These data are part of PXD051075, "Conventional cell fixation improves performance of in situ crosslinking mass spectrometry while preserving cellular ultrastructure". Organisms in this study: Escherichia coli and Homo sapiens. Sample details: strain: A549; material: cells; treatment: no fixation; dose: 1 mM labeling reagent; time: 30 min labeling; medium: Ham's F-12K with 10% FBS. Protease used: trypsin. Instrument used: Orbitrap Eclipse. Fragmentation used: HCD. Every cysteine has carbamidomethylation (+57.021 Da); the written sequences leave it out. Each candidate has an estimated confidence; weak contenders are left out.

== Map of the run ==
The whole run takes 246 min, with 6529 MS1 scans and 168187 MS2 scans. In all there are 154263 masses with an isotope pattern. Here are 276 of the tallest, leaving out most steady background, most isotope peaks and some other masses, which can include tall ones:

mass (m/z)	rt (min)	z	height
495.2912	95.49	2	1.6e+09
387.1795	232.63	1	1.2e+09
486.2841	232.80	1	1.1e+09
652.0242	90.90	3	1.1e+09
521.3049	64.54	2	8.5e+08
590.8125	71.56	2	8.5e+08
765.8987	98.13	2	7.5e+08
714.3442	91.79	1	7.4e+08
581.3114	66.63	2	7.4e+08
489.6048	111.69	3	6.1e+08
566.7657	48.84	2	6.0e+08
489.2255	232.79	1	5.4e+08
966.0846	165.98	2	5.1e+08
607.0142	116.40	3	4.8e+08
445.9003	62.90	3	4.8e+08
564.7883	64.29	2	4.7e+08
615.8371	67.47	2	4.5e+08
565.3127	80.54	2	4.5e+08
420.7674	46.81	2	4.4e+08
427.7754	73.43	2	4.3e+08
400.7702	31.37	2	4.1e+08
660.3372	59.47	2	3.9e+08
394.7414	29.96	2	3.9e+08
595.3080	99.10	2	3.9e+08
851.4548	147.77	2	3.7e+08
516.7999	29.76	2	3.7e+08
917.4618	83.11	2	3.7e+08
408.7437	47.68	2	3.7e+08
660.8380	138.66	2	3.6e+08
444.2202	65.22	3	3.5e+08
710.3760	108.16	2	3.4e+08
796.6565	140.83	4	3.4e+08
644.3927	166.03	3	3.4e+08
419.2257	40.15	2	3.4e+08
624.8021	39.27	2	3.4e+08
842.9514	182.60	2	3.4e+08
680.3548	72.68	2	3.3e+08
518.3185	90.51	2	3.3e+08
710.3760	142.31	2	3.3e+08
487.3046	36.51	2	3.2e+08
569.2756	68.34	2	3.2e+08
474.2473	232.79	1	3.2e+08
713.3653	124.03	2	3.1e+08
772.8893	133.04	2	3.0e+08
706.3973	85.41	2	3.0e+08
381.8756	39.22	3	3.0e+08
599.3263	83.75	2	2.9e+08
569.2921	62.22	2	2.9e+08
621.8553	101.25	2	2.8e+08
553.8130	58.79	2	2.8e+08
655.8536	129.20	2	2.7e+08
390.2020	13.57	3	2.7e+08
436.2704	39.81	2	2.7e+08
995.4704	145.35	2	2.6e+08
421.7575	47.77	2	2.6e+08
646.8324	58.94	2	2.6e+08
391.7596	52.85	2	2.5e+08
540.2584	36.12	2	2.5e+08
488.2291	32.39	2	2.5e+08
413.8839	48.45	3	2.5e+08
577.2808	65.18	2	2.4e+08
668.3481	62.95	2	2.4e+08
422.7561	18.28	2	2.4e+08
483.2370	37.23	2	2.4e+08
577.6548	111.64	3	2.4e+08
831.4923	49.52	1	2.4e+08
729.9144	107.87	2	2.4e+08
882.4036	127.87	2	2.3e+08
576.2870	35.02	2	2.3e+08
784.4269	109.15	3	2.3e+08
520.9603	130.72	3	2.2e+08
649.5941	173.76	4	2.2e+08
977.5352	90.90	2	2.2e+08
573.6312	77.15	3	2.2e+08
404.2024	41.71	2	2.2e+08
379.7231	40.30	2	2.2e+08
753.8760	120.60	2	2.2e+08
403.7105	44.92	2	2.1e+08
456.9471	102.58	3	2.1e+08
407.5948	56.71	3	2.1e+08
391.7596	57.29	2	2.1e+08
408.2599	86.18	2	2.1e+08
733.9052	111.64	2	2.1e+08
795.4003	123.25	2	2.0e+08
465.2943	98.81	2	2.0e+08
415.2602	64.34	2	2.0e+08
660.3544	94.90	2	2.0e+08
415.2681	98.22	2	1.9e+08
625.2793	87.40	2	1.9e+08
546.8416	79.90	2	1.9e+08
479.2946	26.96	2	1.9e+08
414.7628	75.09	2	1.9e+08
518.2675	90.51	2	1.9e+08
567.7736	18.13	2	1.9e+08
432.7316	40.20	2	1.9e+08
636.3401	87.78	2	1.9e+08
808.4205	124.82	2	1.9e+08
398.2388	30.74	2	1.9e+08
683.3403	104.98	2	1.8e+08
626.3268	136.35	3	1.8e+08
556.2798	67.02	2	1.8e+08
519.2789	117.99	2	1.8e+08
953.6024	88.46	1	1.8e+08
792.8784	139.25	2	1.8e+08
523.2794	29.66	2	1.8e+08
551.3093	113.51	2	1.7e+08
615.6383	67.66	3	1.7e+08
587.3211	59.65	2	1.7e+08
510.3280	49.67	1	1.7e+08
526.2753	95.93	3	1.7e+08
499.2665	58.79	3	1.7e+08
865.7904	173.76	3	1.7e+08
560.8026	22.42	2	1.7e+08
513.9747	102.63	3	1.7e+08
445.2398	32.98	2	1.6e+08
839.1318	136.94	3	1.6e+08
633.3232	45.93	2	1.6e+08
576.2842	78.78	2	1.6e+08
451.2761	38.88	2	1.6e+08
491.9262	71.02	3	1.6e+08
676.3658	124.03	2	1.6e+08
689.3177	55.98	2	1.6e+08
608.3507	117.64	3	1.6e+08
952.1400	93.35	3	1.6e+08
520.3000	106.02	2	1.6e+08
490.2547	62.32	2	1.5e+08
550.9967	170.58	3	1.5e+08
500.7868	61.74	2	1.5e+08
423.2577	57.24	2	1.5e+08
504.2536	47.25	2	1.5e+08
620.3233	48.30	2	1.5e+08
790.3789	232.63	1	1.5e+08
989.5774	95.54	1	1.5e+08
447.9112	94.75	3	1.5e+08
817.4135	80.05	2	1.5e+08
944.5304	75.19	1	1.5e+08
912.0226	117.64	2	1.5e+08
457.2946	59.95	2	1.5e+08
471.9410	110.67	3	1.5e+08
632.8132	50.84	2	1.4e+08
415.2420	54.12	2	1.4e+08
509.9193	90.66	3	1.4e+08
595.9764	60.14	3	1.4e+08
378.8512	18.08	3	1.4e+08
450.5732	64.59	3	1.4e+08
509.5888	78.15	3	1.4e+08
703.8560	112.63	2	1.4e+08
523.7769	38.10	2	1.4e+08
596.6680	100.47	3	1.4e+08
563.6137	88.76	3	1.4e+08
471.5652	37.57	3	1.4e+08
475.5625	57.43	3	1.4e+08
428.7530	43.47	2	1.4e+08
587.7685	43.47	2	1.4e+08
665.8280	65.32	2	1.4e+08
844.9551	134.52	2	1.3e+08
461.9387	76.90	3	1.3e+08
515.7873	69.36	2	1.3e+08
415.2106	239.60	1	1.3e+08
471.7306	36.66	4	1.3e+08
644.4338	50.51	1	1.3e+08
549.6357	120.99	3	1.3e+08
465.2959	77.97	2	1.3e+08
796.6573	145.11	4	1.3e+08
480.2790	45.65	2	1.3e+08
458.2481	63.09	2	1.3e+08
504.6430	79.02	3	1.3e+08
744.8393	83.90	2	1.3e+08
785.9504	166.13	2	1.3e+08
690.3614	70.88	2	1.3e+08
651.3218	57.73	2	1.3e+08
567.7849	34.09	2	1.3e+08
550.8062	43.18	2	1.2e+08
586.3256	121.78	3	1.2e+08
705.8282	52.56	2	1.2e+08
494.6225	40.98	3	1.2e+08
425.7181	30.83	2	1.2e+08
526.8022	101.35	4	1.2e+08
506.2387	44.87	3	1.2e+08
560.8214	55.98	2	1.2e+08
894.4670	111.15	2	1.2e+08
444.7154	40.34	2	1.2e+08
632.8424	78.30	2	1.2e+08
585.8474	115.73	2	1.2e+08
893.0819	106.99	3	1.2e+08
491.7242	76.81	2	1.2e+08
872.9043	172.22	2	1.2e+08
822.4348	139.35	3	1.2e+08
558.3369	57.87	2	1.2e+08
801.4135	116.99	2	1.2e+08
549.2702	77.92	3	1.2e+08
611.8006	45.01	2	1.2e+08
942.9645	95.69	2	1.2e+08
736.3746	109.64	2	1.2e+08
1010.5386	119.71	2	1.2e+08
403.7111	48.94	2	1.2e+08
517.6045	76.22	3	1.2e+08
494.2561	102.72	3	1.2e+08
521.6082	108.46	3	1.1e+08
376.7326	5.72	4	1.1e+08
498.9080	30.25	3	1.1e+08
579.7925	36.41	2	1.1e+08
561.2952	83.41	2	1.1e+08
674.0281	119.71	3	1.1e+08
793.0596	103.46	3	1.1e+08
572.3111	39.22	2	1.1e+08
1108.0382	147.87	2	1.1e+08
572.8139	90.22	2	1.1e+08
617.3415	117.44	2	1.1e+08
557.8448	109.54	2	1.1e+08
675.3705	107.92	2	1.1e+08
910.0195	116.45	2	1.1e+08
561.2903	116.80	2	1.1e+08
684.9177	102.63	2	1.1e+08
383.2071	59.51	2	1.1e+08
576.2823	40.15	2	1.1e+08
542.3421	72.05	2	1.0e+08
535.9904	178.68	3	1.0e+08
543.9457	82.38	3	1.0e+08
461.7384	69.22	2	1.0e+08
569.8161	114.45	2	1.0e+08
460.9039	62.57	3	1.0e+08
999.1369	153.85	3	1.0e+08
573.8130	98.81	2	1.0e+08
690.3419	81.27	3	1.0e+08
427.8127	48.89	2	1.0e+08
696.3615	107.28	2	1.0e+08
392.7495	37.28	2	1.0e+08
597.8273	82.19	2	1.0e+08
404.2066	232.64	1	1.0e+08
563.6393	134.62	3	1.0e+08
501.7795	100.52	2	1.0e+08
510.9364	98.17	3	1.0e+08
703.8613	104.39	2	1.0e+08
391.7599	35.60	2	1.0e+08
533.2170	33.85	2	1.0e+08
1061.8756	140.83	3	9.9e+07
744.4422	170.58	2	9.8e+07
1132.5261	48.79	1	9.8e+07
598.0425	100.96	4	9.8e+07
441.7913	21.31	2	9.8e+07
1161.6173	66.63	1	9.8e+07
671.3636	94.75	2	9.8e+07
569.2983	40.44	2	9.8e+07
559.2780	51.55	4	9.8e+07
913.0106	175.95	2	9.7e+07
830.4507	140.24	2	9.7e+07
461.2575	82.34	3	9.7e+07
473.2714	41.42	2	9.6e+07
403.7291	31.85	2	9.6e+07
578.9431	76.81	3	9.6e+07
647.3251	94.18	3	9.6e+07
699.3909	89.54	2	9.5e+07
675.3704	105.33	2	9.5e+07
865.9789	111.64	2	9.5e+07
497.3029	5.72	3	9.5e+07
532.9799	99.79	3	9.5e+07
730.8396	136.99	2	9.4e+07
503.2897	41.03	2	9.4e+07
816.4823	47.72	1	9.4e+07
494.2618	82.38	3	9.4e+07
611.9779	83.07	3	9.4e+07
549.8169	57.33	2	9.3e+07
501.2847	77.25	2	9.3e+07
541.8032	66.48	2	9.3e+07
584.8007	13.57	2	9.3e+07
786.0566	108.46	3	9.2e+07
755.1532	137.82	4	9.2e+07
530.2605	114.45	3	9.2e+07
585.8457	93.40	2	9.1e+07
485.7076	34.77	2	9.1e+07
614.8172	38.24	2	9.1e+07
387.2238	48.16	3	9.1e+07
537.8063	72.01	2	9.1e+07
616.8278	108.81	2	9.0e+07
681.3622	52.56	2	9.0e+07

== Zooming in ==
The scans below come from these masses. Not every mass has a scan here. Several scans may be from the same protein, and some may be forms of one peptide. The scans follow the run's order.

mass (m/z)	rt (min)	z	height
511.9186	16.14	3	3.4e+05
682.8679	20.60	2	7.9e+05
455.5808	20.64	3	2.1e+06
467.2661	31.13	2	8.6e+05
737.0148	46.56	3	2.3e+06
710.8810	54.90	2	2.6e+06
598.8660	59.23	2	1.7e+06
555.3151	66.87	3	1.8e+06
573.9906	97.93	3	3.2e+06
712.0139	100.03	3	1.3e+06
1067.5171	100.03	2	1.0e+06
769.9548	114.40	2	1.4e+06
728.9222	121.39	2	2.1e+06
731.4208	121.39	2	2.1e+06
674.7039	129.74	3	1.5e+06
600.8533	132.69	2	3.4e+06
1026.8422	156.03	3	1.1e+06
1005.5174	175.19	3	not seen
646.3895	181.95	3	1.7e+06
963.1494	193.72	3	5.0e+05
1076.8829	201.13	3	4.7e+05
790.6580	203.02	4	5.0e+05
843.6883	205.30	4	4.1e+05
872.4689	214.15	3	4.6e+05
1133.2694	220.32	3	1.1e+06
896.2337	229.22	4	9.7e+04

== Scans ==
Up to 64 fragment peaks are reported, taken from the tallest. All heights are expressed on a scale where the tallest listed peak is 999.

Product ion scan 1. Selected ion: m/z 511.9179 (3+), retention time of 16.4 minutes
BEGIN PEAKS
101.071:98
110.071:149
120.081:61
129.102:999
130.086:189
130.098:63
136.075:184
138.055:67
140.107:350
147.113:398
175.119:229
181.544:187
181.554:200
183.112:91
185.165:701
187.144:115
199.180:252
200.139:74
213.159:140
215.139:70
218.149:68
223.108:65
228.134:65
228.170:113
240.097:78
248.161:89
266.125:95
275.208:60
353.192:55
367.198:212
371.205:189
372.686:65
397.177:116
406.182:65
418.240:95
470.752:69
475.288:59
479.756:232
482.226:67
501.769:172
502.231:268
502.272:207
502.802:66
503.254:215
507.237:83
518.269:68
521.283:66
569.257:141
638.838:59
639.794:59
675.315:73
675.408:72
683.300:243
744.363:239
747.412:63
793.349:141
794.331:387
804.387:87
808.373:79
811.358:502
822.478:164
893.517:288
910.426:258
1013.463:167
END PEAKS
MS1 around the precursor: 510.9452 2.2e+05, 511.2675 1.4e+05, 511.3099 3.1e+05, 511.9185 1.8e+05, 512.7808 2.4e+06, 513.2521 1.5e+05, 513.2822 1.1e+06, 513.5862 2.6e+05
Fragment assignments: none made
Proposed peptide: not identified

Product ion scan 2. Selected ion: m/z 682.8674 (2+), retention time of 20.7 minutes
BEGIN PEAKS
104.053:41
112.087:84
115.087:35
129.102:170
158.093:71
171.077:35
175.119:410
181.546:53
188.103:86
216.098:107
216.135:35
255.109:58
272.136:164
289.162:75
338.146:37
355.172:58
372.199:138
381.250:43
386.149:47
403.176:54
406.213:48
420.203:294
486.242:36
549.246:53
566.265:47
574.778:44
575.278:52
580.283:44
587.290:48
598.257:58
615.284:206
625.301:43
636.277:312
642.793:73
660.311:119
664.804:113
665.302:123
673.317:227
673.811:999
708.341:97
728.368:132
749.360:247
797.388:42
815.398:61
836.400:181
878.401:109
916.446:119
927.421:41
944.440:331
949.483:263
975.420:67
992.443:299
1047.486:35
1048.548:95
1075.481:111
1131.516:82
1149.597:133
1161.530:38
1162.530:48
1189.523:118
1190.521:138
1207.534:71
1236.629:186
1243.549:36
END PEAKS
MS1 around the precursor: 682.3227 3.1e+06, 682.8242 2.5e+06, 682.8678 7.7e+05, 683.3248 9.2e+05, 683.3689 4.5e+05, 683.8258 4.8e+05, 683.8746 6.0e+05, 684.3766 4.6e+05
Fragment assignments: imm. R-NH3 at 112.09, y1-NH3 at 158.09, y1 at 175.12, b2 at 216.14, y2-NH3 at 272.14, y2 at 289.16, y4 at 580.28, y5 at 708.34, y6 at 836.40, y7 at 949.48, y8 at 1048.55, y9 at 1149.60, y10 at 1236.63
Proposed peptide: KSTVLQQQYNR
ID confidence: 0.99
Probable second peptide in the scan: NTRNEISEMNR (2+, m/z 682.32): b2 at 216.10, b3 at 372.20, y3 at 420.20, b4 at 486.24, y4 at 549.25, b5 at 615.28, y5 at 636.28, b6 at 728.37, y6 at 749.36, b7 at 815.40, y7 at 878.40, b8 at 944.44, y8 at 992.44, b9 at 1075.48, b10 at 1189.52

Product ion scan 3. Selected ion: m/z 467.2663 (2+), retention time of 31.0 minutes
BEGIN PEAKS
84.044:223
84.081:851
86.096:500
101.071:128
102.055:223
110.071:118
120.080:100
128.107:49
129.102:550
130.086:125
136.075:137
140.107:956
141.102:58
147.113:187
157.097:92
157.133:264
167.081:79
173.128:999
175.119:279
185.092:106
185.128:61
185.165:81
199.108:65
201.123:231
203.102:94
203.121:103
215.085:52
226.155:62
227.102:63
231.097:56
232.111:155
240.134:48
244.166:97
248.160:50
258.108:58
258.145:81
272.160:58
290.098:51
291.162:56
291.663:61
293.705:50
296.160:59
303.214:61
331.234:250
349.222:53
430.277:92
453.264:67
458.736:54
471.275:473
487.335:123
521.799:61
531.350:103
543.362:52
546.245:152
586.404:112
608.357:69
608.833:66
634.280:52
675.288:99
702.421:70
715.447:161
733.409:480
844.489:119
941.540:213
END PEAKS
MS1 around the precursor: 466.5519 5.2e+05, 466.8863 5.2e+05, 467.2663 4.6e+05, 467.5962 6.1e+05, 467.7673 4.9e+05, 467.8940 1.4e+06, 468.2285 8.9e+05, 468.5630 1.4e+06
Fragment assignments: imm. K-NH3 at 84.08, imm. L/I at 86.10, y1-H2O at 129.10, y1-NH3 at 130.09, y1 at 147.11, a2 at 173.13, b2 at 201.12, int SDS at 290.10, y2 at 331.23, y4 at 531.35, y6 at 733.41
Proposed peptide: TVSDSIK[Propionyl]K
ID confidence: 0.90

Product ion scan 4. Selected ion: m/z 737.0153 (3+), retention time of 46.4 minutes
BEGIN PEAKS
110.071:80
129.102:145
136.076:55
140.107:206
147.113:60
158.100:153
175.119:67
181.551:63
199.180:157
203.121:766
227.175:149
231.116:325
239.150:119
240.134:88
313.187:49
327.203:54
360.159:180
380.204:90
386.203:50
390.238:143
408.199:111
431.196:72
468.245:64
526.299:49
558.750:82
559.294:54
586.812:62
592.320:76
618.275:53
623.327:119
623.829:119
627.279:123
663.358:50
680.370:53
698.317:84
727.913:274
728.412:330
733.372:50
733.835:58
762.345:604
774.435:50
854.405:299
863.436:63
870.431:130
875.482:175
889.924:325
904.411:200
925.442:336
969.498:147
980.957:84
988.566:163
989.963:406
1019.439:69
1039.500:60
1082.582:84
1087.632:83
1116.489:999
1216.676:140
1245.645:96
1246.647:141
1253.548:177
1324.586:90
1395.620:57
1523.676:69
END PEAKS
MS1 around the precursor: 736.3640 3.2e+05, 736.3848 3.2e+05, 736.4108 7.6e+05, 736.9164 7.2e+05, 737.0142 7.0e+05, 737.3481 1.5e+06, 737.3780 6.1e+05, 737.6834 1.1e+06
Fragment assignments: imm. H at 110.07, y1 at 175.12, a2 at 203.12, b2 at 231.12, int AK[Propionyl]G at 313.19, int AAK[Propionyl] at 327.20, b3 at 360.16, b4 at 431.20, y9 2+ at 558.75, y4 at 559.29, y10-H2O 2+ at 618.28, y10 2+ at 627.28, y12 2+ at 698.32, y13 2+ at 733.84, y14 2+ at 762.35, y15 2+ at 854.41, y16 2+ at 889.92, y7 at 904.41, y17 2+ at 925.44, y18-H2O 2+ at 980.96, y18 2+ at 989.96, y8 at 1019.44, y19 2+ at 1039.50, y9 at 1116.49, y10 at 1253.55, y11 at 1324.59, y12 at 1395.62, y14 at 1523.68
Proposed peptide: MVEAAK[Propionyl]GAAAHPDSEEQQQR
ID confidence: 0.90

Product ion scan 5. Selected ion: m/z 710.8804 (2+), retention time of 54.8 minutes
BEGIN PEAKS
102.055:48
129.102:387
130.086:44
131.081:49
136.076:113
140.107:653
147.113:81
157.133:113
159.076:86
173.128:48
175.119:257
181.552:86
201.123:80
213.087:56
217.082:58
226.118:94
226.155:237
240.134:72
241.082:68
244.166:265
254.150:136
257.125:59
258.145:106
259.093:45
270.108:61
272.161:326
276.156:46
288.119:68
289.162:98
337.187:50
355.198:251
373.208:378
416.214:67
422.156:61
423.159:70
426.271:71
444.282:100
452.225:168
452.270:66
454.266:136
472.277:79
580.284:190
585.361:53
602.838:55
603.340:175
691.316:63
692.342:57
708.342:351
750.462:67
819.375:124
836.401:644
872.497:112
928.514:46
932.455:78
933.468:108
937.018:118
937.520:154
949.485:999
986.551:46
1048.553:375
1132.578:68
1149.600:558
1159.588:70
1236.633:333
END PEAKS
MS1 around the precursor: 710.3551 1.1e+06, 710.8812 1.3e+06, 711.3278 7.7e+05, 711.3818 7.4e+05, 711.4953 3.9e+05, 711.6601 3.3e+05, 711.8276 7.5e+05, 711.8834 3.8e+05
Relative to scan 2, this peptide measures about 56.03 Da heavier. The peaks in common include scan 2's y2, y4, y5, y6, y7, y8, y9 and y10. Moved by the same mass: that scan's b2 to 272.16.
Fragment assignments: imm. Y at 136.08, a1 at 157.13, int TV-CO at 173.13, y1 at 175.12, int TV at 201.12, a2 at 244.17, b2-H2O at 254.15, int QQ at 257.13, b2 at 272.16, y2 at 289.16, b3-H2O at 355.20, b3 at 373.21, a4 at 444.28, y3 at 452.23, b4-H2O at 454.27, b4 at 472.28, y4 at 580.28, b5 at 585.36, y5-NH3 at 691.32, y5 at 708.34, y6-NH3 at 819.38, y6 at 836.40, y7-NH3 at 932.46, y7 at 949.49, y8 at 1048.55, y9 at 1149.60, y10 at 1236.63
Proposed peptide: K[Propionyl]STVLQQQYNR
ID confidence: 0.85

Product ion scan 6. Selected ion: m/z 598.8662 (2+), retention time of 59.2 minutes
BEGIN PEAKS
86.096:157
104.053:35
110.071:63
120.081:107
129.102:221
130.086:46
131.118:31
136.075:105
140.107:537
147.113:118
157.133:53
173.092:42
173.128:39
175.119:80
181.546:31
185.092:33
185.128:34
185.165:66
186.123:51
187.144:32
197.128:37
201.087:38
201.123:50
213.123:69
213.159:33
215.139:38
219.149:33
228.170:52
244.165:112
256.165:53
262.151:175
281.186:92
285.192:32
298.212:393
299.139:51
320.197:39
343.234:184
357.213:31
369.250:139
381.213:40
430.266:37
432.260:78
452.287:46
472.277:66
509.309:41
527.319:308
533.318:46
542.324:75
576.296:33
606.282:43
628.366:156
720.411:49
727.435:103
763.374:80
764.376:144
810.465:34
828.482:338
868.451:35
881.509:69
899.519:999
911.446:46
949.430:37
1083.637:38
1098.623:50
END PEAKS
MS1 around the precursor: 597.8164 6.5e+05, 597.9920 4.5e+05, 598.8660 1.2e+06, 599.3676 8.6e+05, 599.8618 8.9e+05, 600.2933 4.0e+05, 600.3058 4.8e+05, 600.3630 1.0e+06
Fragment assignments: imm. L/I at 86.10, y1-H2O at 129.10, y1-NH3 at 130.09, y1 at 147.11, int AT at 173.09, int TV-CO at 173.13, int PS at 185.09, int PV at 197.13, int TV at 201.12, y2-H2O at 228.17, int K[Propionyl]A at 256.17, b2-NH3 at 281.19, b2 at 298.21, y3 at 343.23, int K[Propionyl]AT at 357.21, b3 at 369.25, int PSPV at 381.21, y4 at 430.27, b4-H2O at 452.29, y5-H2O at 509.31, y5 at 527.32, y10-H2O 2+ at 533.32, y10 2+ at 542.32, y6 at 628.37, y7 at 727.44, y8-H2O at 810.47, y8 at 828.48, y9-H2O at 881.51, y9 at 899.52, y10 at 1083.64
Proposed peptide: LK[Propionyl]ATVTPSPVK
ID confidence: 0.90

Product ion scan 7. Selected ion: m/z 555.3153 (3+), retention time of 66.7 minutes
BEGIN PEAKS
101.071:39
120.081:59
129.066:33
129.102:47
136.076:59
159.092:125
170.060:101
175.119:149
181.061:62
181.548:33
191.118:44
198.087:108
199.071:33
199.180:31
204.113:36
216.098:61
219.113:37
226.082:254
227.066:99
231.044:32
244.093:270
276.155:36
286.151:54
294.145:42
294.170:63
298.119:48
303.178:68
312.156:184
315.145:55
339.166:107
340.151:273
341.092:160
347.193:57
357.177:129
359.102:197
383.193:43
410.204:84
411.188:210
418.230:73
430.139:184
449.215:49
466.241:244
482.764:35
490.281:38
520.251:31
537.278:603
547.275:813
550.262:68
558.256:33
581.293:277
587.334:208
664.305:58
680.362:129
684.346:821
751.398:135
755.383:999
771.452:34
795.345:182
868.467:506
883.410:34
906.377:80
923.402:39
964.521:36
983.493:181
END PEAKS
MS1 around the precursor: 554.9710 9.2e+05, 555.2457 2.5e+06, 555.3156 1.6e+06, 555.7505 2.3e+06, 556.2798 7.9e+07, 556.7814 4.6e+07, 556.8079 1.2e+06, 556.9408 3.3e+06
Fragment assignments: a2 at 129.10, y1 at 175.12, y5 2+ at 294.17, b10 2+ at 482.76, y4 at 490.28, y5 at 587.33, y7 at 771.45, b10 at 964.52
Proposed peptide: VGKVEHGSVALPAIMR
ID confidence: 0.90
Probable second peptide in the scan: QDIAFAYQR (2+, m/z 556.28): b2 at 244.09, y2 at 303.18, b3 at 357.18, y3 at 466.24, y4 at 537.28, y5 at 684.35, y6 at 755.38, y7 at 868.47, y8 at 983.49

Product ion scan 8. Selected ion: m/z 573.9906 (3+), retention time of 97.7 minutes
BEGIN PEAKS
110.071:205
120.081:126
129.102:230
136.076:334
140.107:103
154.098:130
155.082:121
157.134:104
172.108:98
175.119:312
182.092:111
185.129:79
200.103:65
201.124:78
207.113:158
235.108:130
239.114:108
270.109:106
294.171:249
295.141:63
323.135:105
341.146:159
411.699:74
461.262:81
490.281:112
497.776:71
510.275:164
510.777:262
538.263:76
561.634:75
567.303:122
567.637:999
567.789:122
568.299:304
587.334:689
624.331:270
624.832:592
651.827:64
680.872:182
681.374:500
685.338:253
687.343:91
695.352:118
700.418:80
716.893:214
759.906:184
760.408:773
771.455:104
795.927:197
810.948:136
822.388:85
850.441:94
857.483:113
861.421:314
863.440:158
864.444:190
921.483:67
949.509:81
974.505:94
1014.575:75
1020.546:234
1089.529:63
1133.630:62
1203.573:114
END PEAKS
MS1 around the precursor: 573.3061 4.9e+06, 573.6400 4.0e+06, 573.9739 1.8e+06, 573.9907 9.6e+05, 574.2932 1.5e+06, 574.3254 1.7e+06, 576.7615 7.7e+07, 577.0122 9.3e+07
Compared with scan 7, the neutral mass is about 56.03 Da heavier. The peaks in common include that scan's y1, y4, y5, y5 2+ and y7. Moved by the same mass, divided by the ion's charge: that scan's b10 to 1020.55, b10 2+ to 510.78.
Fragment assignments: imm. H at 110.07, a2 at 129.10, y1 at 175.12, y5 2+ at 294.17, y4 at 490.28, b10 2+ at 510.78, y5 at 587.33, y13-H2O 2+ at 681.37, y6 at 700.42, y7 at 771.46, y15 2+ at 810.95, b8 at 850.44, b9 at 949.51, y10 at 1014.58, b10 at 1020.55, b11 at 1133.63
Proposed peptide: VGK[Propionyl]VEHGSVALPAIMR
ID confidence: 0.80

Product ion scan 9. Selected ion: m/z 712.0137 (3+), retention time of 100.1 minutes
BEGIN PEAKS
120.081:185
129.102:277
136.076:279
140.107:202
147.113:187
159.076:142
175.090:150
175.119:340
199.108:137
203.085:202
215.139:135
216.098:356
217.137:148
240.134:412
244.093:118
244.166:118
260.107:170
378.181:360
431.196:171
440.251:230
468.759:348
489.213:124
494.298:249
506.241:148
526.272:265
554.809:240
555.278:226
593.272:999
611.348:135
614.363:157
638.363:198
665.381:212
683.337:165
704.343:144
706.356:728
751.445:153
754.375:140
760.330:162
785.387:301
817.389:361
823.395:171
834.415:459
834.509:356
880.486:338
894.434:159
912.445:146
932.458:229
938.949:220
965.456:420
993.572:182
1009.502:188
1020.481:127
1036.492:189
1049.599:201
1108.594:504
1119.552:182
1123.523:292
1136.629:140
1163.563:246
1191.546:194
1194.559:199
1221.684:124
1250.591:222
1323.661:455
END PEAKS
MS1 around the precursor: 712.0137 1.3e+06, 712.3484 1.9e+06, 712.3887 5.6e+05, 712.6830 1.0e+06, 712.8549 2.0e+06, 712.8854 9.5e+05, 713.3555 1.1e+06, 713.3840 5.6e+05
Fragment assignments: y1-H2O at 129.10, y1 at 147.11, b2 at 159.08, b3-H2O at 240.13, y3 at 378.18, int PTIQ at 440.25, y4-NH3 at 489.21, y4 at 506.24, int PTIQD at 555.28, y5 at 593.27, int PTIQDQ at 683.34, y6 at 706.36, y7-NH3 at 817.39, y7 at 834.42, y17 2+ at 938.95, y8 at 965.46, y9 at 1036.49, y10 at 1123.52, y11 at 1194.56
Proposed peptide: ASVPTIQDQASAMQLSQCAK
ID confidence: 0.99
Probable second peptide in the scan: MLEDRDLFVMR (2+, m/z 712.85): y1 at 175.12, y5 at 665.38, b6 at 760.33, b8 at 1020.48, b9 at 1119.55, b10 at 1250.59

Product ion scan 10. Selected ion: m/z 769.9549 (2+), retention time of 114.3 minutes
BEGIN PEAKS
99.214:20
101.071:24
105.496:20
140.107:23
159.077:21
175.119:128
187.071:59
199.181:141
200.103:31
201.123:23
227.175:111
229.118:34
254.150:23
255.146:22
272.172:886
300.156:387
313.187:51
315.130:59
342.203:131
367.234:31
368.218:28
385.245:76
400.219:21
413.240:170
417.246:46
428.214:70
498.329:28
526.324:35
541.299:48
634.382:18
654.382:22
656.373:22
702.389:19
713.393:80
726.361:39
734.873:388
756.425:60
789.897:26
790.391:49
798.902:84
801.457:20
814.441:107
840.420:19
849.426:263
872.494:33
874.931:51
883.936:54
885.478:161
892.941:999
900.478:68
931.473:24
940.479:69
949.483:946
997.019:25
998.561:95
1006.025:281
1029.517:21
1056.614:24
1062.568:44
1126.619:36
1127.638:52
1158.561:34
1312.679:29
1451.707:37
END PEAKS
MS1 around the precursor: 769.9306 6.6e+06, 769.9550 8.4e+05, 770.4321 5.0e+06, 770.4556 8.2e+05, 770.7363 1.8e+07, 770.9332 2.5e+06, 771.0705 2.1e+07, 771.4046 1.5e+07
Fragment assignments: imm. Q at 101.07, y1 at 175.12, b3 at 313.19, y6 at 702.39, y7 at 801.46, y8 at 872.49, y9 at 1056.61
Proposed peptide: LAQVAK[Propionyl]AVTQALNR
ID confidence: 0.40

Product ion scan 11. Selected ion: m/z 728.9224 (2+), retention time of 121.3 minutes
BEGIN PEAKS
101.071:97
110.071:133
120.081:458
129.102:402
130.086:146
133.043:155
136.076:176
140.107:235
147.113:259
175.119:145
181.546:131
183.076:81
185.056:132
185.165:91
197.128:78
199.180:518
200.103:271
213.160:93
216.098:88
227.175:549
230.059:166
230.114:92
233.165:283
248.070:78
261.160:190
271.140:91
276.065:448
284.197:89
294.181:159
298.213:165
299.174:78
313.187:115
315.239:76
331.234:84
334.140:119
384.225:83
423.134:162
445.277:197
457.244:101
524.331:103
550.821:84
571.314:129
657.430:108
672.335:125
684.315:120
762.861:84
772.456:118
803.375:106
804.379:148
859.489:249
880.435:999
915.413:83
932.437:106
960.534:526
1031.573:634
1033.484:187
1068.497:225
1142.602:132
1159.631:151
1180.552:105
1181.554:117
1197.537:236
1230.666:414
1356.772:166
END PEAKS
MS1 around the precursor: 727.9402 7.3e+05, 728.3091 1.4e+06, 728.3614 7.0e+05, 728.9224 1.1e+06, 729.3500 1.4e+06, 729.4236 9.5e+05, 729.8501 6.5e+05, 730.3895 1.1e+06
Fragment assignments: imm. Q at 101.07, y1-H2O at 129.10, y1-NH3 at 130.09, y1 at 147.11, a2 at 199.18, b2 at 227.18, int AQA at 271.14, b3 at 298.21, int NAI at 299.17, int LAQ at 313.19, y3 at 331.23, int LAQA at 384.23, y4 at 445.28, y11-H2O 2+ at 571.31, y6 at 657.43, y7 at 772.46, y8 at 859.49, y9 at 960.53, y10 at 1031.57, y11-NH3 at 1142.60, y11 at 1159.63, y12 at 1230.67
Proposed peptide: ILAQATSDLVNAIK
ID confidence: 0.99
Probable second peptide in the scan: CDFTQMSQYFK (2+, m/z 727.81): b2 at 276.07, y2 at 294.18, b3 at 423.13, y3 at 457.24, y5 at 672.34, y6 at 803.38

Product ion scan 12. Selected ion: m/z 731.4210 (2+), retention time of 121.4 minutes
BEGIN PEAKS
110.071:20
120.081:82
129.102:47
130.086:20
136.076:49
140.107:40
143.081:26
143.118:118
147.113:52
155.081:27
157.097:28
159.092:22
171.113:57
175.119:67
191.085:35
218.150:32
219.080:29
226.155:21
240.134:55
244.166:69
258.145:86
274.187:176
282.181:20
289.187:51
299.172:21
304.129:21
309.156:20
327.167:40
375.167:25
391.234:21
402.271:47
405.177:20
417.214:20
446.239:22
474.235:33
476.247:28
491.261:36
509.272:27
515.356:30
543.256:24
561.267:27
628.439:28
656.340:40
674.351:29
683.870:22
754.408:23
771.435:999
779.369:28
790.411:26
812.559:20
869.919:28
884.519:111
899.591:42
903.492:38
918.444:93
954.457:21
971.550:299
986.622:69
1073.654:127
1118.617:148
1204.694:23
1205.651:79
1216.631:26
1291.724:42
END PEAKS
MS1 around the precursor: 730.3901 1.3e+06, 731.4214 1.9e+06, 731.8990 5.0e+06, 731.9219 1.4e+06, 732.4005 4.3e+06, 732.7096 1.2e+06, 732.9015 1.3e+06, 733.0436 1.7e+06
Fragment assignments: y1-H2O at 129.10, y1-NH3 at 130.09, a2 at 143.12, y1 at 147.11, b2 at 171.11, y2 at 218.15, b3-H2O at 240.13, b3 at 258.15, y3 at 289.19, y4 at 402.27, y5 at 515.36, y6 at 628.44, y7 at 812.56, y8 at 899.59, y9 at 986.62, y10 at 1073.65, y11 at 1204.69, y12 at 1291.72
Proposed peptide: GISMSSSK[Propionyl]LLLAAK
ID confidence: 0.90

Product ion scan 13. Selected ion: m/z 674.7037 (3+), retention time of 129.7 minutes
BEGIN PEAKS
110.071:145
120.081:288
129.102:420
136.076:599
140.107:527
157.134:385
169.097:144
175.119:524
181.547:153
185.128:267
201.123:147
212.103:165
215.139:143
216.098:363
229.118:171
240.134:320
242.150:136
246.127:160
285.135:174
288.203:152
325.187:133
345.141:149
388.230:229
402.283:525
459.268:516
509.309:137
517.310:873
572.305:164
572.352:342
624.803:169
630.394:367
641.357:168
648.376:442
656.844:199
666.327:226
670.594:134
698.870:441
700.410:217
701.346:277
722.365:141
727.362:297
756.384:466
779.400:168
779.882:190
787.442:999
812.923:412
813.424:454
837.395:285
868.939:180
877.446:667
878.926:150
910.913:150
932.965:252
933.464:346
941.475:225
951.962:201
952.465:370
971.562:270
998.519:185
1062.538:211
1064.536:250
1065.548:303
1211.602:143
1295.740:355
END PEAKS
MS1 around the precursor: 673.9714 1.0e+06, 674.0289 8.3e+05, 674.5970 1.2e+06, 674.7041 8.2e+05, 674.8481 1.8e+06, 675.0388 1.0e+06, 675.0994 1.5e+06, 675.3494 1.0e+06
Fragment assignments: a2 at 157.13, y1 at 175.12, b2 at 185.13, int PAA at 240.13, int PNL at 325.19, y4 at 388.23, y5 at 459.27, int PNLK[Propionyl] at 509.31, y6 at 572.35, y12 2+ at 648.38, y7 at 700.41, b8 at 727.36, y8 at 787.44, y9 at 971.56, y12 at 1295.74
Proposed peptide: ALSTDPAAPNLK[Propionyl]SQLAAAAR
ID confidence: 0.40

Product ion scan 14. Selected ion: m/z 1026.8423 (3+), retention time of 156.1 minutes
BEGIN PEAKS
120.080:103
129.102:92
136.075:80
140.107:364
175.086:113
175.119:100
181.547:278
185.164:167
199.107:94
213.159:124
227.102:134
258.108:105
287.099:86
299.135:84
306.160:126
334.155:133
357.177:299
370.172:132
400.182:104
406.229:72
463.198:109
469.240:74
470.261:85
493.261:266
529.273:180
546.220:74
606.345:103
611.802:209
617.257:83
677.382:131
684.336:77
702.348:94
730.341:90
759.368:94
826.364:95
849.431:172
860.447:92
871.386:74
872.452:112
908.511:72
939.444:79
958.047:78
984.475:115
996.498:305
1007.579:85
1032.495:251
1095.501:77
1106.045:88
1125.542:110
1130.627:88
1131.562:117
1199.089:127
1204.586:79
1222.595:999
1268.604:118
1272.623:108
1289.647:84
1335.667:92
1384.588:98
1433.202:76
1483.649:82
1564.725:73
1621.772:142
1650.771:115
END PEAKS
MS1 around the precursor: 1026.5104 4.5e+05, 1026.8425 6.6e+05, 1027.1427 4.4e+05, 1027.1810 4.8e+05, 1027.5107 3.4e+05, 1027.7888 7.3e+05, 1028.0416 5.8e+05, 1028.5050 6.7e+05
Fragment assignments: imm. F at 120.08, y1-H2O at 129.10, a2 at 185.16, int PE-CO at 199.11, b2 at 213.16, int PE at 227.10, int GEA at 258.11, int N[Deamidated]GN at 287.10, int K[Propionyl]N[Deamidated]G at 357.18, int N[Deamidated]GNL at 400.18, y4 at 406.23, b5 at 470.26, y5 at 493.26, int PEFGD at 546.22, y6 at 606.35, y12 2+ at 611.80, int PEFGDA at 617.26, y7 at 677.38, b7-H2O at 684.34, b7 at 702.35, b8 at 759.37, y9 at 849.43, b9 at 872.45, y10 at 996.50, b21-H2O 2+ at 1106.05, y11 at 1125.54, y12-H2O at 1204.59, y12 at 1222.60, b13 at 1272.62, y13 at 1335.67, y16 at 1621.77
Proposed peptide: VLGEAMTGISQNAK[Propionyl]N[Deamidated]GNLPEFGDAISTASK selected as M+1
ID confidence: 0.80
Alternative assignments: VLGEAMTGISQNAK[Propionyl]NGN[Deamidated]LPEFGDAISTASK selected as M+1 (0.10)

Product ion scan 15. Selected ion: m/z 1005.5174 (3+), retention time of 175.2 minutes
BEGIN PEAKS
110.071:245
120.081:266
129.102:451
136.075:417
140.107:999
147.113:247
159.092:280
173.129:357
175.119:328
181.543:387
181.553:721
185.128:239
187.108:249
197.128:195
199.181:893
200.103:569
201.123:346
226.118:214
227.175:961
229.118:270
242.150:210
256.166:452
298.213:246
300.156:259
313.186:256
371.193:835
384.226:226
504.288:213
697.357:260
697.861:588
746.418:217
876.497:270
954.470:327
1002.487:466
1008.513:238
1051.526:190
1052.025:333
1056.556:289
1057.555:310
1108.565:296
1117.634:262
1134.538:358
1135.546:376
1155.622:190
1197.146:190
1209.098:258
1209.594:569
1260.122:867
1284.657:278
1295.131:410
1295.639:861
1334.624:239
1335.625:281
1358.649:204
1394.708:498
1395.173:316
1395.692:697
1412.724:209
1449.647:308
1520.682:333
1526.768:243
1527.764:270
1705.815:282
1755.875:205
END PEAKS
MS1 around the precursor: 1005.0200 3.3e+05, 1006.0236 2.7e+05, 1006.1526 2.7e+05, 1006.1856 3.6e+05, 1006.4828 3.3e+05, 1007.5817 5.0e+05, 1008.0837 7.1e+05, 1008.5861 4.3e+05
Fragment assignments: y1-H2O at 129.10, y1 at 147.11, a2 at 199.18, b2 at 227.18, b3 at 298.21, int LAQ at 313.19, int K[Propionyl]AD at 371.19, int LAQA at 384.23, y4 at 504.29, y6 at 746.42, b17 2+ at 876.50, y19 2+ at 1051.53, y19 2+ iso1 at 1052.03, y10 at 1134.54, y10 iso1 at 1135.55, y22 2+ at 1209.10, y22 2+ iso1 at 1209.59, y24 2+ at 1295.13, y24 2+ iso1 at 1295.64, y12 at 1334.62, y12 iso1 at 1335.63, y26 2+ at 1394.71, y13 at 1449.65, y14 at 1520.68
Proposed peptide: ILAQATSDLVNAIK[Propionyl]ADAEGESDLENSRK
ID confidence: 0.30

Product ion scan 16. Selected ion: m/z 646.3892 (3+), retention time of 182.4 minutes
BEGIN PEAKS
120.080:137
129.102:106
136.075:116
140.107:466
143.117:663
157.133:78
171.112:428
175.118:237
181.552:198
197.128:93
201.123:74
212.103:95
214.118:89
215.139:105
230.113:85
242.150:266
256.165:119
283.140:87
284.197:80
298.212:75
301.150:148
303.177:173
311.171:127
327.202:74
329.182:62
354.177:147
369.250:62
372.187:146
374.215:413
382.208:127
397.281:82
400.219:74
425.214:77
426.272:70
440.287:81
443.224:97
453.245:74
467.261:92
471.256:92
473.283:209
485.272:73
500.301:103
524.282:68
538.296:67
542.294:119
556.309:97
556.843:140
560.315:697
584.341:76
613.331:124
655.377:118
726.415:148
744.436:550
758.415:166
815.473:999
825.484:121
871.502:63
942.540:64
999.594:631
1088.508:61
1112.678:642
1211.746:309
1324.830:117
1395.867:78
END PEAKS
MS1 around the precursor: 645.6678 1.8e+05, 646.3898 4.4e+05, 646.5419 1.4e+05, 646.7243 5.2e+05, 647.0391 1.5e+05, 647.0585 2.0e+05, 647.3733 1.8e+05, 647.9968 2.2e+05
Fragment assignments: a2 at 143.12, b2 at 171.11, y1 at 175.12, int ASA-H2O at 212.10, int AAA at 214.12, int ASA at 230.11, b3 at 242.15, int K[Propionyl]A at 256.17, int ALV at 284.20, int LK[Propionyl] at 298.21, int ASAA at 301.15, y2 at 303.18, b4-H2O at 311.17, int AAAL at 327.20, b4 at 329.18, int LK[Propionyl]A at 369.25, y3 at 374.22, b5-H2O at 382.21, int VLK[Propionyl] at 397.28, b5 at 400.22, int K[Propionyl]AK[Propionyl] at 440.29, b6-H2O at 453.25, b6 at 471.26, y4 at 473.28, y8 2+ at 500.30, b7-H2O at 524.28, b7 at 542.29, y9 2+ at 556.84, y5 at 560.32, b8 at 613.33, b9 at 726.42, y6 at 744.44, y7 at 815.47, b10 at 825.48, y8 at 999.59, y9 at 1112.68, y10 at 1211.75, y11 at 1324.83, y12 at 1395.87
Proposed peptide: AVASAAAALVLK[Propionyl]AK[Propionyl]SVAQR
ID confidence: 0.90

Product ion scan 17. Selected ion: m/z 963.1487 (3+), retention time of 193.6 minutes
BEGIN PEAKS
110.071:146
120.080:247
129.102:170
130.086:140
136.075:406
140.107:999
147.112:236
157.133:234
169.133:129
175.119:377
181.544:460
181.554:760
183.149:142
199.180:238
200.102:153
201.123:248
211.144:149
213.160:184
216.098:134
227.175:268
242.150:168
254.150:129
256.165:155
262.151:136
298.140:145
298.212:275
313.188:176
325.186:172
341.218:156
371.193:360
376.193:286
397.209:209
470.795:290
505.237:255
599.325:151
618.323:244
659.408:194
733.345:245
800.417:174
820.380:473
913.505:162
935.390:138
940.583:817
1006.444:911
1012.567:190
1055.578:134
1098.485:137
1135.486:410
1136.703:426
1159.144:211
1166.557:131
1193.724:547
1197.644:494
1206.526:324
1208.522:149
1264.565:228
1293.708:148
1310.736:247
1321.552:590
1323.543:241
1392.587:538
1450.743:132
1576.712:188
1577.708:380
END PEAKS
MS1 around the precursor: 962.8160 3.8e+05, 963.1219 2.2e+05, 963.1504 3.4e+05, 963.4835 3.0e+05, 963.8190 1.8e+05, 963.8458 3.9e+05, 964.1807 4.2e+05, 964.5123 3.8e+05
Fragment assignments: y1 at 175.12, a2 at 199.18, b2 at 227.18, y2 at 262.15, b3 at 298.21, int LAQ at 313.19, int K[Propionyl]AD at 371.19, y3 at 376.19, y4 at 505.24, y5 at 618.32, y6 at 733.35, b8 at 800.42, y7 at 820.38, b9 at 913.51, y9 at 1006.44, b10 at 1012.57, y10 at 1135.49, b12 at 1197.64, y11 at 1206.53, b13-NH3 at 1293.71, b13 at 1310.74, y12 at 1321.55, y13 at 1392.59, y14 at 1576.71, y14 iso1 at 1577.71
Proposed peptide: ILAQATSDLVNAIK[Propionyl]ADAEGESDLENSR selected as M+1
ID confidence: 0.90

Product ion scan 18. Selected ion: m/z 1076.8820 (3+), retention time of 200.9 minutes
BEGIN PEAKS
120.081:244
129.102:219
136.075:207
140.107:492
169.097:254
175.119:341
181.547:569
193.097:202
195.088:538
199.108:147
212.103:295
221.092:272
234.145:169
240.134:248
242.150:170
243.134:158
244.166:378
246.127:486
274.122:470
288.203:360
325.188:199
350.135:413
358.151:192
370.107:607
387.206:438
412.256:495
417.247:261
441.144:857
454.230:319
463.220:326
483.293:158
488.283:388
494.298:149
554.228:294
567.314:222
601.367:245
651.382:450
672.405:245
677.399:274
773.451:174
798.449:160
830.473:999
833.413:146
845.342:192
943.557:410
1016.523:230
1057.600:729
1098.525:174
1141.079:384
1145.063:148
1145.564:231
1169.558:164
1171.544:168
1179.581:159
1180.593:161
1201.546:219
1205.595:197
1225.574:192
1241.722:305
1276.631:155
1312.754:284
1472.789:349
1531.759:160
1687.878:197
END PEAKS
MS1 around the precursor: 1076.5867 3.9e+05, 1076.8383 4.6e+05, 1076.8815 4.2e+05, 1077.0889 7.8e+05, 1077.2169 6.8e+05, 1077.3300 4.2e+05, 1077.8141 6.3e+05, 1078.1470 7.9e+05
Relative to scan 9, the neutral mass is about 1094.60 Da heavier. Shifted by that mass: that scan's y1 to 1241.72 (y11 here), y3 to 1472.79 (y13 here), y5 to 1687.88 (y15 here).
Fragment assignments: y1 at 175.12, b3-H2O at 240.13, y2 at 288.20, int K[Propionyl]NL at 412.26, y3 at 417.25, int AK[Propionyl]NL at 483.29, y4 at 488.28, y5 at 601.37, y6 at 672.41, y7 at 773.45, y8 at 830.47, y9 at 943.56, y10 at 1057.60, y11 at 1241.72, y12 at 1312.75, y13 at 1472.79, y15 at 1687.88
Proposed peptide: ASVPTIQDQASAMQLSQCAK[Propionyl]NLGTALAELR
ID confidence: 0.90

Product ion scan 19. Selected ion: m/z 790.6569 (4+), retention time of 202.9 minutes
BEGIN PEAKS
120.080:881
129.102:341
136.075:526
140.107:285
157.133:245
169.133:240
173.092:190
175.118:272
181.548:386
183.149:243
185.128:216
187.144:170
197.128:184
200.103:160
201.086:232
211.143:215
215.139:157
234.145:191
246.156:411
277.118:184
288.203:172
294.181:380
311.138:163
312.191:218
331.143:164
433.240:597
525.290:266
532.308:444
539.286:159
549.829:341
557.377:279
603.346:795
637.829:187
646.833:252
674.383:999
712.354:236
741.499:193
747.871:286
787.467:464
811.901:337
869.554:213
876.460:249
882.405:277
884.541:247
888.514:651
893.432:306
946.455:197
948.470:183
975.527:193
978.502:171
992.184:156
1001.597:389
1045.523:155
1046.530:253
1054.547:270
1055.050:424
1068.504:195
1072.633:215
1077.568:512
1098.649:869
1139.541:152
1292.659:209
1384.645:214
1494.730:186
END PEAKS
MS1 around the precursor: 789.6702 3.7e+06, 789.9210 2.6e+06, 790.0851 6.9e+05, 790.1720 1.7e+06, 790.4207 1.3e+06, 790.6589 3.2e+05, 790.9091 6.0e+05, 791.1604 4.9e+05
Fragment assignments: imm. F at 120.08, y1-H2O at 129.10, imm. Y at 136.08, int LA-CO at 157.13, a2 at 173.09, int PL-CO at 183.15, int LA at 185.13, int LT-CO at 187.14, int LT-H2O at 197.13, int AQ at 200.10, b2 at 201.09, int PL at 211.14, int LT at 215.14, y2 at 234.15, int FE at 277.12, int PLT-H2O at 294.18, int YF at 311.14, int PLT at 312.19, int QMA at 331.14, y5 at 433.24, y6 at 532.31, b10 2+ at 539.29, y12 2+ at 549.83, y7 at 603.35, b12-H2O 2+ at 637.83, b12 2+ at 646.83, y8 at 674.38, b13 2+ at 712.35, b14 2+ at 747.87, y9 at 787.47, b15 2+ at 811.90, y10 at 888.51, b16 2+ at 893.43, b9 at 978.50, y11 at 1001.60, b10 at 1077.57, y12 at 1098.65, b12 at 1292.66, b14 at 1494.73
Proposed peptide: AEASQLGHK[Propionyl]VSQMAQYFEPLTLAAVGAASK
ID confidence: 0.50

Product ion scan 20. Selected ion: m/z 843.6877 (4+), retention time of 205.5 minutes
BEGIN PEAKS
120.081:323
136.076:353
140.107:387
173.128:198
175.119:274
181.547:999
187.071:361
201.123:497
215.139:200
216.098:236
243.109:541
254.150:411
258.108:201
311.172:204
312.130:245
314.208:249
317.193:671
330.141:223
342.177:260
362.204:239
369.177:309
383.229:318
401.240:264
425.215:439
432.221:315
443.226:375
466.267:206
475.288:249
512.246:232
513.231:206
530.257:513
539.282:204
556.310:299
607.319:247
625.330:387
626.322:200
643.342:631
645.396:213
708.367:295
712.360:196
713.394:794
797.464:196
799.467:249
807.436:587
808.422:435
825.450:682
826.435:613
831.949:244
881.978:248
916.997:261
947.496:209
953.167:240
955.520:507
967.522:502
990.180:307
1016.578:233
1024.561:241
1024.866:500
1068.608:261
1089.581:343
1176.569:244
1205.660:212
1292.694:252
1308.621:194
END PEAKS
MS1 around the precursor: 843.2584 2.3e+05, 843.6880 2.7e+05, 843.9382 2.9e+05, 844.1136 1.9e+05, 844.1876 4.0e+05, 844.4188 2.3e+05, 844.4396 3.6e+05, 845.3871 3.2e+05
Fragment assignments: y1 at 175.12, b2 at 187.07, int AN[Deamidated]A at 258.11, y3 at 317.19, b4-H2O at 369.18, y4 at 432.22, int PLAN[Deamidated]AA at 539.28, y7 at 713.39, y15 2+ at 831.95, y17 2+ at 917.00, y26 3+ at 953.17, y9 at 955.52, y18 2+ at 967.52, y28 3+ at 1024.87, y10 at 1068.61, y20 2+ at 1089.58, b11-H2O at 1176.57, y11 at 1205.66, y12 at 1292.69
Proposed peptide: EGISQEALHTQMLTAVQEISHLIEPLAN[Deamidated]AAR
ID confidence: 0.98

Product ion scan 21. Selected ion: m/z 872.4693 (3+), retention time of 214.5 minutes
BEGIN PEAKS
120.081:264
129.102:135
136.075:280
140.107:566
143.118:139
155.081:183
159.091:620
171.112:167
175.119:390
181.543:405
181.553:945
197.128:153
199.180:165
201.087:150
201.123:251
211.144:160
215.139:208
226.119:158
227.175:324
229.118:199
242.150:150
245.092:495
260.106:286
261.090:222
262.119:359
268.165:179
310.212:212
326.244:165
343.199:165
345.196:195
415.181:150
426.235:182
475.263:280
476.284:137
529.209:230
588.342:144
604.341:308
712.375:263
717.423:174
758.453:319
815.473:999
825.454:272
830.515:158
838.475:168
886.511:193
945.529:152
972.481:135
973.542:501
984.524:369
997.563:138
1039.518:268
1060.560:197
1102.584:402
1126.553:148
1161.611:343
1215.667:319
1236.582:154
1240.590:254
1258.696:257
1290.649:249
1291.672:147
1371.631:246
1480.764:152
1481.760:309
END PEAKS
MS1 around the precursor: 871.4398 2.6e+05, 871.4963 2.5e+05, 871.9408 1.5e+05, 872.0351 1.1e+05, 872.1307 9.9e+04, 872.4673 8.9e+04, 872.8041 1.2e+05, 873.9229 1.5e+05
Fragment assignments: y1 at 175.12, int PIV at 310.21, int IVI at 326.24, int SAK[Propionyl] at 343.20, y4 at 475.26, y5 at 588.34, b7 at 712.38, y7 at 758.45, y8 at 815.47, b8 at 825.45, y9 at 886.51, y10 at 973.54, y11 at 1102.58, y12 at 1215.67
Proposed peptide: AAMEPIVISAK[Propionyl]TMLESAGGLIQTAR selected as M+1
ID confidence: 0.40

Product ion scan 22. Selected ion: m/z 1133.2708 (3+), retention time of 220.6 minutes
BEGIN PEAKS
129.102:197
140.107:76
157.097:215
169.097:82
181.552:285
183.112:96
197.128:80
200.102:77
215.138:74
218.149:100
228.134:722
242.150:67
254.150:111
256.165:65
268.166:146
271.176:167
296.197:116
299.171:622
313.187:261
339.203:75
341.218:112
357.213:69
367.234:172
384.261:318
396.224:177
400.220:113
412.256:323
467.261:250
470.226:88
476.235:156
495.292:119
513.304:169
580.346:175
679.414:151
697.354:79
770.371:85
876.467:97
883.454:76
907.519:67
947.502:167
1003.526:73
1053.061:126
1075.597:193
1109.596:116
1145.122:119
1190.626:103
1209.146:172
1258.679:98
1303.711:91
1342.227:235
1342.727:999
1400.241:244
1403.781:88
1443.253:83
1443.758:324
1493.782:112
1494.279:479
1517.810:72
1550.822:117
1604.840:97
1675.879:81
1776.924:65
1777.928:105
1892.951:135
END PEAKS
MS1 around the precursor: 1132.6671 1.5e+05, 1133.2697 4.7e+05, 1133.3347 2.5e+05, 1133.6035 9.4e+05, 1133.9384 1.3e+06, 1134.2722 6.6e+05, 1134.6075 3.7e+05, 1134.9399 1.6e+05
Fragment assignments: a2 at 129.10, b2 at 157.10, y2 at 218.15, b3 at 228.13, int VAA at 242.15, int AAL at 256.17, int PAV at 268.17, a4 at 271.18, b4 at 299.17, int QAI at 313.19, int LDK at 357.21, a5 at 384.26, int PAVQ at 396.22, b5 at 412.26, int PAVQA at 467.26, y4 at 476.24, b6-H2O at 495.29, b6 at 513.30, int PAVQAI at 580.35, b8-H2O at 697.35, y8 at 876.47, b10 at 883.45, y9 at 947.50, y10 at 1075.60, y11 at 1190.63, y12 at 1303.71, y26 2+ at 1342.23, y28 2+ at 1443.25, y29 2+ at 1493.78, y14 at 1517.81, y15 at 1604.84, y16 at 1675.88, y17 at 1776.92, y17 iso1 at 1777.93
Proposed peptide: GVAALTSDPAVQAIVLDTASDVLDKASSLIEEAK
ID confidence: 0.99

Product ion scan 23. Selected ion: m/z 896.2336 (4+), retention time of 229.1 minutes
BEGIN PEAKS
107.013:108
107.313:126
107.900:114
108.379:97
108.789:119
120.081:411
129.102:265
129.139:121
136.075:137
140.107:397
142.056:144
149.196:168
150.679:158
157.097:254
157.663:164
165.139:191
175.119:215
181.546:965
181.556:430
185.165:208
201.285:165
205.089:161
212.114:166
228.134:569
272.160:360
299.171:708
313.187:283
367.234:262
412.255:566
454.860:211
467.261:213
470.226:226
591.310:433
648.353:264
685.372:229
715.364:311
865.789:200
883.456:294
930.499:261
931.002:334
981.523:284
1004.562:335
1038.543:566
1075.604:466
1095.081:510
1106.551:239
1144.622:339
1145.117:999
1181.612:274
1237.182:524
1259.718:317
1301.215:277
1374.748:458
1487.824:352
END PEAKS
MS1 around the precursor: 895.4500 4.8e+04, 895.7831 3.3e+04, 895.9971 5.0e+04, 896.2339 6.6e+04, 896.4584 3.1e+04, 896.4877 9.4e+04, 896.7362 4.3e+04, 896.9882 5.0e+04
Fragment assignments: a2 at 129.10, b2 at 157.10, b3 at 228.13, b4 at 299.17, int QAI at 313.19, b5 at 412.26, int PAVQA at 467.26, b8 at 715.36, b10 at 883.46, y17 2+ at 930.50, y17 2+ iso1 at 931.00, y9 at 1004.56, y19 2+ at 1038.54, y10 at 1075.60, y20 2+ at 1095.08, y21 2+ at 1144.62, b13 at 1181.61, y11 at 1259.72, y12 at 1374.75, y13 at 1487.82
Proposed peptide: GVAALTSDPAVQAIVLDTASDVLDK[Propionyl]ASSLIEEAKK
ID confidence: 0.40

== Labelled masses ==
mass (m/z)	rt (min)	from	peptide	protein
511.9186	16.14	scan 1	unknown	-
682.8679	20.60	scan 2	KSTVLQQQYNR	TLN1
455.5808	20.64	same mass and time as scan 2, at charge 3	KSTVLQQQYNR	TLN1
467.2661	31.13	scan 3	TVSDSIK[Propionyl]K	TLN1
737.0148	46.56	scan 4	MVEAAK[Propionyl]GAAAHPDSEEQQQR	TLN1
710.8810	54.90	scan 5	K[Propionyl]STVLQQQYNR	TLN1
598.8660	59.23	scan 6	LK[Propionyl]ATVTPSPVK	NUCKS1
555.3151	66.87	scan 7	VGKVEHGSVALPAIMR	TLN1
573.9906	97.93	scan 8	VGK[Propionyl]VEHGSVALPAIMR (uncertain)	TLN1, if the peptide is right
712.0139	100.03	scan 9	ASVPTIQDQASAMQLSQCAK	TLN1
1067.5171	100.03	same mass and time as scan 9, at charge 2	ASVPTIQDQASAMQLSQCAK	TLN1
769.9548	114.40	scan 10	LAQVAK[Propionyl]AVTQALNR (only a guess)	TLN1, if the peptide is right
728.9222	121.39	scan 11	ILAQATSDLVNAIK	TLN1
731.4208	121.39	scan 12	GISMSSSK[Propionyl]LLLAAK	TLN1
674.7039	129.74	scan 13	ALSTDPAAPNLK[Propionyl]SQLAAAAR (only a guess)	TLN1, if the peptide is right
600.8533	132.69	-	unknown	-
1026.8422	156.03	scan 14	VLGEAMTGISQNAK[Propionyl]N[Deamidated]GNLPEFGDAISTASK selected as M+1 (uncertain)	TLN1
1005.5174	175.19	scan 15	ILAQATSDLVNAIK[Propionyl]ADAEGESDLENSRK (only a guess)	TLN1, if the peptide is right
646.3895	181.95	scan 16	AVASAAAALVLK[Propionyl]AK[Propionyl]SVAQR	TLN1
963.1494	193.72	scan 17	ILAQATSDLVNAIK[Propionyl]ADAEGESDLENSR selected as M+1	TLN1
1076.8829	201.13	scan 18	ASVPTIQDQASAMQLSQCAK[Propionyl]NLGTALAELR	TLN1
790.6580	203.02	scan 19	AEASQLGHK[Propionyl]VSQMAQYFEPLTLAAVGAASK (uncertain)	TLN1, if the peptide is right
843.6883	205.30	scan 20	EGISQEALHTQMLTAVQEISHLIEPLAN[Deamidated]AAR	TLN1
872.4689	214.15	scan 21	AAMEPIVISAK[Propionyl]TMLESAGGLIQTAR selected as M+1 (only a guess)	TLN1, if the peptide is right
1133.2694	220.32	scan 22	GVAALTSDPAVQAIVLDTASDVLDKASSLIEEAK	TLN1
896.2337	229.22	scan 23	GVAALTSDPAVQAIVLDTASDVLDK[Propionyl]ASSLIEEAKK (only a guess)	TLN1, if the peptide is right

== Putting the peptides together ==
- Scans 2, 3, 4, 5, 7, 9, 11, 12, 14, 16, 17, 18, 20 and 22: 13 peptides of Talin-1 (TLN1, Q9Y490). These scans cover residues 428-454, 674-692, 828-854, 870-889, 1006-1035, 1137-1170, 1307-1320, 1402-1431, 1639-1646 and 1691-1721 of its 2541 residues. Scans 8, 10, 13, 15, 19, 21 and 23 may belong here too.